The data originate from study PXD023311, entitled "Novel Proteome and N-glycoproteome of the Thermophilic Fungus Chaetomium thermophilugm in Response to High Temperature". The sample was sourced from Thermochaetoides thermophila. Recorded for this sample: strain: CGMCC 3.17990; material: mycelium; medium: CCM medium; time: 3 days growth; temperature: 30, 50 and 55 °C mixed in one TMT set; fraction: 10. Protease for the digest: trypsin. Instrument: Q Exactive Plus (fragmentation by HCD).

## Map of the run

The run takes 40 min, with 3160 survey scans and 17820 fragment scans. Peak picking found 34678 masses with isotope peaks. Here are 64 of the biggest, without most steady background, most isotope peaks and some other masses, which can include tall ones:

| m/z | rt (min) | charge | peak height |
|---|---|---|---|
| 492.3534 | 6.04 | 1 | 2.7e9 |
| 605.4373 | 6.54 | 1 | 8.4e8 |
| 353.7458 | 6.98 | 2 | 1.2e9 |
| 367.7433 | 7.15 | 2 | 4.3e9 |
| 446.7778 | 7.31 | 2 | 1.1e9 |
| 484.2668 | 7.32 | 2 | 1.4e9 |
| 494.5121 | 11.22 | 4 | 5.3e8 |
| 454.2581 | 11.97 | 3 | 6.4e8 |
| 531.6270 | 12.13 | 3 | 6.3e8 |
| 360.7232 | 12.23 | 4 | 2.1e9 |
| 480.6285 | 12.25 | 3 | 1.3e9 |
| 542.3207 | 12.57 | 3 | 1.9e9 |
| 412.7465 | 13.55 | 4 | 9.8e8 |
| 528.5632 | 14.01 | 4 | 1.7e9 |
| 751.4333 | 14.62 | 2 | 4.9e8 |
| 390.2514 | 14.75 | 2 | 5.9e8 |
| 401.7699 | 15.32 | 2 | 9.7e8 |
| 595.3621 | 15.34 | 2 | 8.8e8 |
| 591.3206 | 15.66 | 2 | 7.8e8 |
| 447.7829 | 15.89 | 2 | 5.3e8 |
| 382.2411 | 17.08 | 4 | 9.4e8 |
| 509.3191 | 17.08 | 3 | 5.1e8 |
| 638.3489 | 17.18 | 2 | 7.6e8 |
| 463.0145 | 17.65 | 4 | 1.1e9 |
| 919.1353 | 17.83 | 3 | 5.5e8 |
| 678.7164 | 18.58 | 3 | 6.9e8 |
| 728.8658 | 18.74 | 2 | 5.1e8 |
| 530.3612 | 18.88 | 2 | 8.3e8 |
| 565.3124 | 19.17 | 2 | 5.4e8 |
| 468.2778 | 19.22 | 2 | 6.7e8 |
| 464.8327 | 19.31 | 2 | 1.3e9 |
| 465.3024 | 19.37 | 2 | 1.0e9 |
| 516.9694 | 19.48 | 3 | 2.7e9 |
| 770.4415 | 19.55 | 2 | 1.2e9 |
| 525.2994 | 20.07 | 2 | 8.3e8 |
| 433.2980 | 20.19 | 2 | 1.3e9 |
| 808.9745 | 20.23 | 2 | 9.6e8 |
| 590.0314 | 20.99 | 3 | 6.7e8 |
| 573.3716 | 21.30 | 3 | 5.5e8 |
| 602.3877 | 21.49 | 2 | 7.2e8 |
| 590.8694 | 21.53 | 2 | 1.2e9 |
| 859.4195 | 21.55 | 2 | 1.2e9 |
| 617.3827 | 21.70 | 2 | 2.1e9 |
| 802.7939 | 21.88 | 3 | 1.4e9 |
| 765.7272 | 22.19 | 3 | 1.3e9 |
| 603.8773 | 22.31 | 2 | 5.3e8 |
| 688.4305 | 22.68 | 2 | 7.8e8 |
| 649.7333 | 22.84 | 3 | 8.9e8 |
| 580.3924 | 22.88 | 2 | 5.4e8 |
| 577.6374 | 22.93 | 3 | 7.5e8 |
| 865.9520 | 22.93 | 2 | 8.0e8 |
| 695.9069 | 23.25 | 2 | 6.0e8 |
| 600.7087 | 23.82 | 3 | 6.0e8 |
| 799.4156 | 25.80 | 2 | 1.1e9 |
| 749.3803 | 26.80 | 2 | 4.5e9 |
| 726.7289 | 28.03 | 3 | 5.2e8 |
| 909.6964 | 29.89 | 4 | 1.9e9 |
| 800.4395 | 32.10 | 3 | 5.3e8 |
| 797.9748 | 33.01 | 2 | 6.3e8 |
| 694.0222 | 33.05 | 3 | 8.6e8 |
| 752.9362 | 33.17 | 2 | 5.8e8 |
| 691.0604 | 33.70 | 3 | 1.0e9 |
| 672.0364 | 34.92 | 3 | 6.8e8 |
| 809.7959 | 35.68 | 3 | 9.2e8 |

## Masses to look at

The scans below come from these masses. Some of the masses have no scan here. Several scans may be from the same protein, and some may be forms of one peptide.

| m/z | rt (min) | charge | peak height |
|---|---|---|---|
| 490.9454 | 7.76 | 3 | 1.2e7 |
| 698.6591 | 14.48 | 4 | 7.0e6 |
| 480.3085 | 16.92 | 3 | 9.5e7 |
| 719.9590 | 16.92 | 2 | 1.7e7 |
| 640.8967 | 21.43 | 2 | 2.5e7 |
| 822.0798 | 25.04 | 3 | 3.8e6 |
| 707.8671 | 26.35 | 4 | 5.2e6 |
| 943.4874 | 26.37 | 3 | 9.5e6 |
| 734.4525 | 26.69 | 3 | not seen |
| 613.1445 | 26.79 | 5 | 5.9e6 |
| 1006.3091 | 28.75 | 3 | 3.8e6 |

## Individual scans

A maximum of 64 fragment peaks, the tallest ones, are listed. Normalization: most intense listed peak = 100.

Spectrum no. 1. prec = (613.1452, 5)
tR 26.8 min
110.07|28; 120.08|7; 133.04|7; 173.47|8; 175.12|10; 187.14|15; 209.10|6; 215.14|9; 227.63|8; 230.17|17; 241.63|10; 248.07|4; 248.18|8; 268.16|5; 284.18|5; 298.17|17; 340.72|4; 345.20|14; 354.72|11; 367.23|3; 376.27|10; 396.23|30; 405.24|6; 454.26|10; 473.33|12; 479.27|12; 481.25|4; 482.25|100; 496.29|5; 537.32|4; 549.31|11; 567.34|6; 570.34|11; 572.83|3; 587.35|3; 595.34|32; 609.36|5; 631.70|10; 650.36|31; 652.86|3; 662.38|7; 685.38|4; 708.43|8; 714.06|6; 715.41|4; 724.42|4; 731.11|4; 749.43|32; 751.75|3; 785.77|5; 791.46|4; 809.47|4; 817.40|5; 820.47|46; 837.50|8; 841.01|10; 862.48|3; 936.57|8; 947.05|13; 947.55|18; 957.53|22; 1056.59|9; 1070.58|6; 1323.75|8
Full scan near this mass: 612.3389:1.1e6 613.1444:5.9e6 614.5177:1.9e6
Shortlist: {"(+229.16)-DHILTLSC(+57.02)PDK(+229.16)PGIVHAVTGVFAR": "99%"}
Source protein: Formyltetrahydrofolate deformylase-like protein (CTHT_0010500, G0S0M1, Chaetomium thermophilum)
Assigned peaks: immonium H = 110.07; immonium F = 120.08; immonium C(cam) = 133.04; y1 = 175.12; int LT-CO = 187.14; int HA = 209.10; int LT = 215.14; tag ion = 230.17; b2²⁺ = 241.63; int SC(+57.02) = 248.07; int PGI = 268.16; b3²⁺ = 298.17; b1 = 345.20; b4²⁺ = 354.72; int PGIV = 367.23; b5-H2O²⁺ = 396.23; b5²⁺ = 405.24; a2 = 454.26; y9²⁺ = 479.27; b2 = 482.25; b7-H2O²⁺ = 496.29; y5 = 549.31; a3 = 567.34; int PDK(+229.16) = 570.34; b3 = 595.34; y16³⁺ = 631.70; y6 = 650.36; y13²⁺ = 662.38; b4 = 708.43; y18³⁺ = 714.06; int PDK(+229.16)PG = 724.42; y7 = 749.43; y19³⁺ = 751.75; b5-H2O = 791.46; b5 = 809.47; y8 = 820.47; int PDK(+229.16)PGI = 837.50; y14²⁺ = 841.01; y16²⁺ = 947.05; y16²⁺+i = 947.55; y9 = 957.53; y10 = 1056.59; y18²⁺ = 1070.58; y13 = 1323.75

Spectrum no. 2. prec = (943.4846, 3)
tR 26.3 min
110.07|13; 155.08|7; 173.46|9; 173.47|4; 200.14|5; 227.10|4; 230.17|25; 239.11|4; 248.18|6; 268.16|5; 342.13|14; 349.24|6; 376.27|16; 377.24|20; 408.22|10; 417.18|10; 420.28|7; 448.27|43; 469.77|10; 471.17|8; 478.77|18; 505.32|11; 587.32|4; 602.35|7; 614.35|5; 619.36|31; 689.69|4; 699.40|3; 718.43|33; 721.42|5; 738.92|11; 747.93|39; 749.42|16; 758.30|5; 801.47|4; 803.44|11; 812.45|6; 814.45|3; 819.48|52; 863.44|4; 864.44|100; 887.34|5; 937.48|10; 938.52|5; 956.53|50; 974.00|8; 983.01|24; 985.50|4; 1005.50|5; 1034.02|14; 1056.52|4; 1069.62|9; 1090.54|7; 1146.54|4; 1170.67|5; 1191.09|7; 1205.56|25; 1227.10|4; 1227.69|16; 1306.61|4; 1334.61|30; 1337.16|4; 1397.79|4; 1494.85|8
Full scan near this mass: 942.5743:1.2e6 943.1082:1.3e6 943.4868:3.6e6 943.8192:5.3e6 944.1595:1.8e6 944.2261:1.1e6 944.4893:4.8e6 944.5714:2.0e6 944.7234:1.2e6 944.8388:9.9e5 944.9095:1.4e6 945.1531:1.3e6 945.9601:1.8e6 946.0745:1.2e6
Shortlist: {"(+229.16)-FAPGFDPEDEPGLGTIHTVNEK(+229.16)": "99%"}
Source protein: Peptidase M20 dimerisation domain-containing protein (CTHT_0031810, G0S4V5, Chaetomium thermophilum)
Assigned peaks: immonium H = 110.07; int PG = 155.08; int PE = 227.10; tag ion = 230.17; int HT = 239.11; int PGL = 268.16; int DPE = 342.13; a1 = 349.24; y1 = 376.27; b1 = 377.24; int PGFD = 417.18; a2 = 420.28; b2 = 448.27; y6-H2O²⁺ = 469.77; int PEDE = 471.17; y6²⁺ = 478.77; y2 = 505.32; b4 = 602.35; y9²⁺ = 614.35; y3 = 619.36; y11²⁺ = 699.40; y4 = 718.43; a5 = 721.42; y12-H2O²⁺ = 738.92; y12²⁺ = 747.93; b5 = 749.42; y5-H2O = 801.47; y13-H2O²⁺ = 803.44; y13²⁺ = 812.45; y5 = 819.48; b6 = 864.44; precursor-H2O³⁺ = 937.48; y6-H2O = 938.52; y6 = 956.53; y16-H2O²⁺ = 974.00; y16²⁺ = 983.01; b17²⁺ = 1005.50; y7 = 1069.62; b8 = 1090.54; y8 = 1170.67; y20²⁺ = 1191.09; b9 = 1205.56; y9 = 1227.69; a10 = 1306.61; b10 = 1334.61; y11 = 1397.79; y12 = 1494.85

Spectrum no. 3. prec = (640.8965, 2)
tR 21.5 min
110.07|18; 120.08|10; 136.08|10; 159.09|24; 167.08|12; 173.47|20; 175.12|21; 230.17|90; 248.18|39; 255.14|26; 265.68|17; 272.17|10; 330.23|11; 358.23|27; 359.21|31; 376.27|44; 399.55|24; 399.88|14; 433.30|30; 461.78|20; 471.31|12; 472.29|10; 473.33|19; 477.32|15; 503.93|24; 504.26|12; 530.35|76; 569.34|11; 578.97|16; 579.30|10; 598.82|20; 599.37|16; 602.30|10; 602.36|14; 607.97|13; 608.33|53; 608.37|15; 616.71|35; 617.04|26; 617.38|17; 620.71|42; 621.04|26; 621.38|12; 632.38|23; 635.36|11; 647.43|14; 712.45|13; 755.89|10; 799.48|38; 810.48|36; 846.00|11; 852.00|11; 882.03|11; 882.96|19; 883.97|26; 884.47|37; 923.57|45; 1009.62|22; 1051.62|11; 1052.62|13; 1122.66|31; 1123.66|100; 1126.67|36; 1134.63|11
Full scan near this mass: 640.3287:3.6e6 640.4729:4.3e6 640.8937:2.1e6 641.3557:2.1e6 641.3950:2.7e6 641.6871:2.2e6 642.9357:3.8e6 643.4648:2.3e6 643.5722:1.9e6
Shortlist: {"(+229.16)-QIQLSPLPR": "99%"}
Source protein: Uncharacterized protein (CTHT_0069290, G0SHA3, Chaetomium thermophilum)
Assigned peaks: y1 = 175.12; tag ion = 230.17; y2-NH3 = 255.14; y2 = 272.17; a1 = 330.23; b1 = 358.23; b2 = 471.31; y5 = 569.34; b3 = 599.37; precursor-NH3²⁺ = 632.38; b4 = 712.45; b5 = 799.48; y7 = 810.48; y8 = 923.57; b7 = 1009.62

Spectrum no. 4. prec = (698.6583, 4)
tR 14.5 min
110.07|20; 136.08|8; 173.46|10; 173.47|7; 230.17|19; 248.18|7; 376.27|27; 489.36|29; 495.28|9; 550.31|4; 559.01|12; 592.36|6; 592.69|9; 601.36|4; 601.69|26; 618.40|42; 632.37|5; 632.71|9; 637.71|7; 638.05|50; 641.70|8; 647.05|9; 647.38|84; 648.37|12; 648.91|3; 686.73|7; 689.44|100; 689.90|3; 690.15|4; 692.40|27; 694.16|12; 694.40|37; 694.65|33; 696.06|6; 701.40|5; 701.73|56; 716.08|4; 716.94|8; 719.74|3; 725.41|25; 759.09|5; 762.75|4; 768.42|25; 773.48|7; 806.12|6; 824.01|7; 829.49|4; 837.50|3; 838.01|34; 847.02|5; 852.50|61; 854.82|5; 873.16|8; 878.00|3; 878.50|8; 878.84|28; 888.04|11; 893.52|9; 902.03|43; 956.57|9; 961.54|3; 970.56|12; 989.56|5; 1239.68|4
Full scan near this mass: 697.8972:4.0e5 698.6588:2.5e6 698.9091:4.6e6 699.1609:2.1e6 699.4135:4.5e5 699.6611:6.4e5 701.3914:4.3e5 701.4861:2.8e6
Shortlist: {"(+229.16)-LVRPGK(+229.16)EH(+57.02)LEQHYAELK(+229.16)": "60%", "(+229.16)-LVRPGK(+229.16)E(+57.02)HLEQHYAELK(+229.16)": "10%", "anything else": "30%"}
Source protein: Nucleoside diphosphate kinase (CTHT_0064950, G0SG41, Chaetomium thermophilum), if the peptide is right
Assigned peaks under the best match: immonium H = 110.07; immonium Y = 136.08; tag ion = 230.17; y1 = 376.27; y2 = 489.36; y6²⁺ = 495.28; y7-H2O²⁺ = 550.31; b10³⁺ = 559.01; b11³⁺ = 601.69; y3 = 618.40; b12³⁺ = 647.38; y4 = 689.44; precursor-H2O⁴⁺ = 694.16; precursor-NH3⁴⁺ = 694.40; precursor-NH3⁴⁺+i = 694.65; b13³⁺ = 701.73; b8²⁺ = 716.94; b14³⁺ = 725.41; b15³⁺ = 768.42; b9²⁺ = 773.48; b16³⁺ = 806.12; b10-NH3²⁺ = 829.49; b10²⁺ = 838.01; y5 = 852.50; b11-NH3²⁺ = 893.52; b11²⁺ = 902.03; b12²⁺ = 970.56; y6 = 989.56

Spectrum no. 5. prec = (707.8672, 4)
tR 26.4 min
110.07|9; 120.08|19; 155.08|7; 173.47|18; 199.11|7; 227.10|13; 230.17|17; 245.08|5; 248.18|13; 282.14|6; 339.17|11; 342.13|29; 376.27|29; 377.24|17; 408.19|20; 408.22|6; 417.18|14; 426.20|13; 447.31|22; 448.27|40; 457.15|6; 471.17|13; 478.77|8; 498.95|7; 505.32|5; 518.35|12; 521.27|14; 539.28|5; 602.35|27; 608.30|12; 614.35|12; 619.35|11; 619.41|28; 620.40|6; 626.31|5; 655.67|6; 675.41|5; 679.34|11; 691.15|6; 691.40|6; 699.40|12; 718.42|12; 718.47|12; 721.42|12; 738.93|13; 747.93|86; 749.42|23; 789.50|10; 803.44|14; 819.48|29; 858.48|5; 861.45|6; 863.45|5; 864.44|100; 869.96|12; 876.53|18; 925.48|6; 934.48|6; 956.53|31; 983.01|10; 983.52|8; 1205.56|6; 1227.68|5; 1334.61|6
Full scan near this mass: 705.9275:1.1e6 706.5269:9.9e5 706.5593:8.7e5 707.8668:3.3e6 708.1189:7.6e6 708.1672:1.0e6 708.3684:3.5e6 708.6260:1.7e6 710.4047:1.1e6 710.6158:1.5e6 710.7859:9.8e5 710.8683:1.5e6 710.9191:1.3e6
Same neutral mass as scan 2, at another charge and at about the same time. The peaks in common include scan 2's y5, y6, y6²⁺, y9, y9²⁺, y11²⁺, y12²⁺ and y16²⁺.
Shortlist: {"(+229.16)-FAPGFDPEDEPGLGTIHTVNEK(+229.16)": "99%"}
Source protein: Peptidase M20 dimerisation domain-containing protein (CTHT_0031810, G0S4V5, Chaetomium thermophilum)
Assigned peaks: immonium H = 110.07; immonium F = 120.08; int PG = 155.08; int PE-CO = 199.11; int PE = 227.10; tag ion = 230.17; int ED = 245.08; int DPE = 342.13; y1 = 376.27; b1 = 377.24; int PGFD = 417.18; b2 = 448.27; int DPED = 457.15; int PEDE = 471.17; y6²⁺ = 478.77; y12³⁺ = 498.95; y2 = 505.32; b4 = 602.35; y9²⁺ = 614.35; y3 = 619.35; y16³⁺ = 655.67; y11²⁺ = 699.40; y4 = 718.42; a5 = 721.42; y12-H2O²⁺ = 738.93; y12²⁺ = 747.93; b5 = 749.42; y13-H2O²⁺ = 803.44; y5 = 819.48; y14-NH3²⁺ = 861.45; b6 = 864.44; y14²⁺ = 869.96; y15-H2O²⁺ = 925.48; y15²⁺ = 934.48; y6 = 956.53; y16²⁺ = 983.01; b9 = 1205.56; y9 = 1227.68; b10 = 1334.61

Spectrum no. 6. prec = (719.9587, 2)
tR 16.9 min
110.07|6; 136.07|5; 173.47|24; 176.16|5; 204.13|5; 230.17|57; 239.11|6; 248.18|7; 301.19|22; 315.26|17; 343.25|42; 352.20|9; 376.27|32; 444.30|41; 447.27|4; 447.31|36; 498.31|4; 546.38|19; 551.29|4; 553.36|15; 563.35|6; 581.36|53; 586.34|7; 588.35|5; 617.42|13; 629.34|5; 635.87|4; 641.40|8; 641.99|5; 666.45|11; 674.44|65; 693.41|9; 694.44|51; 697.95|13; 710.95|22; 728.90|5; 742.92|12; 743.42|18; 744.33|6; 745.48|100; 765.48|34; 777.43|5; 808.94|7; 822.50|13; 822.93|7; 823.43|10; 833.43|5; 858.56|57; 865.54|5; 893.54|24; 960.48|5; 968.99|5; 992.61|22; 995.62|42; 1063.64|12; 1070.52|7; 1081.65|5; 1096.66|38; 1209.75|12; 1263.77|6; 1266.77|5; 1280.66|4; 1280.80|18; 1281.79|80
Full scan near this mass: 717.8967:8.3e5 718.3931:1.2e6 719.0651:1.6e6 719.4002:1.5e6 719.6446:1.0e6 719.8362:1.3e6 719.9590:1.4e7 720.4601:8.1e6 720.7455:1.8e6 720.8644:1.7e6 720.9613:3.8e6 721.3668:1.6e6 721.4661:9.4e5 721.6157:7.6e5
Shortlist: {"(+229.16)-LTHLAGAVAK(+229.16)": "99%"}
Source protein: Peptidase M20 dimerisation domain-containing protein (CTHT_0031810, G0S4V5, Chaetomium thermophilum)
Assigned peaks: immonium H = 110.07; tag ion = 230.17; int TH = 239.11; a1 = 315.26; b1 = 343.25; int THL = 352.20; y1 = 376.27; b2 = 444.30; b7²⁺ = 447.27; y2 = 447.31; y8²⁺ = 498.31; y3 = 546.38; a3 = 553.36; b3-H2O = 563.35; b3 = 581.36; y4 = 617.42; a4 = 666.45; y5 = 674.44; b4 = 694.44; precursor-H2O²⁺ = 710.95; y6 = 745.48; b5 = 765.48; b6 = 822.50; y7 = 858.56; a7 = 865.54; b7 = 893.54; b8 = 992.61; y8 = 995.62; b9 = 1063.64; y9 = 1096.66

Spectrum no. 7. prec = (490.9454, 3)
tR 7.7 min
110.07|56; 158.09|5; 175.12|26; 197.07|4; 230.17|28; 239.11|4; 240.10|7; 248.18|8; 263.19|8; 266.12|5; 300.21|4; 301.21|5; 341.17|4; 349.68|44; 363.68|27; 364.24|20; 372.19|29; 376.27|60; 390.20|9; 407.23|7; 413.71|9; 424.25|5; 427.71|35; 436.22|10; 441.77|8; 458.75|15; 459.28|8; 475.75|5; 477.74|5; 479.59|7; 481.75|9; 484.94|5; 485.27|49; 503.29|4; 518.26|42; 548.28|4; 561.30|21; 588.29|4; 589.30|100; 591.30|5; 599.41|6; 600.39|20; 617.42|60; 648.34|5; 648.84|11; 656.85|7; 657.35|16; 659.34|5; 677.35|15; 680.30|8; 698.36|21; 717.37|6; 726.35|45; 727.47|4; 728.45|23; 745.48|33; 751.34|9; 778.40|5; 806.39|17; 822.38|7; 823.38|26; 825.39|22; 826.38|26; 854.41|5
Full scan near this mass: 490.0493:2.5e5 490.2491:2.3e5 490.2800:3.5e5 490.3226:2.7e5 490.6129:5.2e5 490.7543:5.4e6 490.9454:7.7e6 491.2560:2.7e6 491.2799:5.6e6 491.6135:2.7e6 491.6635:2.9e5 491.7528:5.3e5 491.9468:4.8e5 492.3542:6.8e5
Shortlist: {"(+229.16)-C(+57.02)QAHQQLK(+229.16)": "99%"}
Source protein: Uncharacterized protein (CTHT_0069290, G0SHA3, Chaetomium thermophilum)
Assigned peaks: immonium H = 110.07; tag ion = 230.17; int HQ = 266.12; b4²⁺ = 363.68; y1 = 376.27; b1 = 390.20; b5²⁺ = 427.71; y5²⁺ = 441.77; precursor-H2O³⁺ = 484.94; precursor-NH3³⁺ = 485.27; b2 = 518.26; b7²⁺ = 548.28; a3 = 561.30; b3 = 589.30; y3-H2O = 599.41; y3-NH3 = 600.39; y3 = 617.42; a4 = 698.36; b4 = 726.35; y4-H2O = 727.47; y4-NH3 = 728.45; y4 = 745.48; b5 = 854.41

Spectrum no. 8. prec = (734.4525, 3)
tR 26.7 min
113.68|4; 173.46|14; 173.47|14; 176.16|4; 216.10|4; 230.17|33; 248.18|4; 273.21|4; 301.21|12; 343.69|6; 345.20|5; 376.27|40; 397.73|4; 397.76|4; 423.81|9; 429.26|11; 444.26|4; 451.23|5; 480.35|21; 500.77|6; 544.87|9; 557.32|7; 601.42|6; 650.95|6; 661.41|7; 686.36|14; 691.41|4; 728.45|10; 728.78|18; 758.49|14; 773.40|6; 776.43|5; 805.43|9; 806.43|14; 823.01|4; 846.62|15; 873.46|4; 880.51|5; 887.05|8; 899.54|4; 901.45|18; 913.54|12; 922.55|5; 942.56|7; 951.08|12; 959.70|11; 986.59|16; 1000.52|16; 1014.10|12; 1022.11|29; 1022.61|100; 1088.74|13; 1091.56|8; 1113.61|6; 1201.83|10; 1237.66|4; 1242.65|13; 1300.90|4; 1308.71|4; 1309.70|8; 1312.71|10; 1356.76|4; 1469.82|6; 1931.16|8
Shortlist: {"(+229.16)-AQQESQVLELIK(+229.16)K(+229.16)": "99%"}
Source protein: Formyltetrahydrofolate deformylase-like protein (CTHT_0010500, G0S0M1, Chaetomium thermophilum)
Assigned peaks: int SQ = 216.10; tag ion = 230.17; a1 = 273.21; b1 = 301.21; y1 = 376.27; y3²⁺ = 423.81; b2 = 429.26; y4²⁺ = 480.35; y5²⁺ = 544.87; b3 = 557.32; y6²⁺ = 601.42; y7²⁺ = 650.95; b4 = 686.36; precursor-H2O³⁺ = 728.45; precursor-NH3³⁺ = 728.78; y9²⁺ = 758.49; b5 = 773.40; y10²⁺ = 823.01; y3 = 846.62; a6 = 873.46; y11²⁺ = 887.05; b6 = 901.45; b12²⁺ = 913.54; y12-NH3²⁺ = 942.56; y12²⁺ = 951.08; y4 = 959.70; b7 = 1000.52; y5 = 1088.74; b8 = 1113.61; y6 = 1201.83; b9 = 1242.65; y7 = 1300.90

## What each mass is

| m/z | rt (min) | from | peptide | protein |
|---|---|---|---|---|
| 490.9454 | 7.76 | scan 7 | (+229.16)-C(+57.02)QAHQQLK(+229.16) | Uncharacterized protein (G0SHA3) |
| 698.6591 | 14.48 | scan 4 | (+229.16)-LVRPGK(+229.16)EH(+57.02)LEQHYAELK(+229.16) (uncertain) | Nucleoside diphosphate kinase (G0SG41), if the peptide is right |
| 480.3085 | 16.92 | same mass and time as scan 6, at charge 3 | (+229.16)-LTHLAGAVAK(+229.16) | Peptidase M20 dimerisation domain-containing protein (G0S4V5) |
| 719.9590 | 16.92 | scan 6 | (+229.16)-LTHLAGAVAK(+229.16) | Peptidase M20 dimerisation domain-containing protein (G0S4V5) |
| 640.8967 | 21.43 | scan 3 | (+229.16)-QIQLSPLPR | Uncharacterized protein (G0SHA3) |
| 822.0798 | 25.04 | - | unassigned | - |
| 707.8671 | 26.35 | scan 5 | (+229.16)-FAPGFDPEDEPGLGTIHTVNEK(+229.16) | Peptidase M20 dimerisation domain-containing protein (G0S4V5) |
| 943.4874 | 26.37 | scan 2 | (+229.16)-FAPGFDPEDEPGLGTIHTVNEK(+229.16) | Peptidase M20 dimerisation domain-containing protein (G0S4V5) |
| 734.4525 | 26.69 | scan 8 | (+229.16)-AQQESQVLELIK(+229.16)K(+229.16) | Formyltetrahydrofolate deformylase-like protein (G0S0M1) |
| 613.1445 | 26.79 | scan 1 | (+229.16)-DHILTLSC(+57.02)PDK(+229.16)PGIVHAVTGVFAR | Formyltetrahydrofolate deformylase-like protein (G0S0M1) |
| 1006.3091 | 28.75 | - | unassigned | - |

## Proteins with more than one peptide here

- Scans 1 and 8: 2 peptides of Formyltetrahydrofolate deformylase-like protein (CTHT_0010500, G0S0M1, Chaetomium thermophilum). These scans cover residues 6-29 and 150-162 of its 285 residues.
- Scans 2, 5 and 6: 2 peptides of Peptidase M20 dimerisation domain-containing protein (CTHT_0031810, G0S4V5, Chaetomium thermophilum). These scans cover residues 450-459 and 543-564 of its 589 residues.
- Scans 3 and 7: 2 peptides of Uncharacterized protein (CTHT_0069290, G0SHA3, Chaetomium thermophilum). These scans cover residues 43-50 and 285-293 of its 479 residues.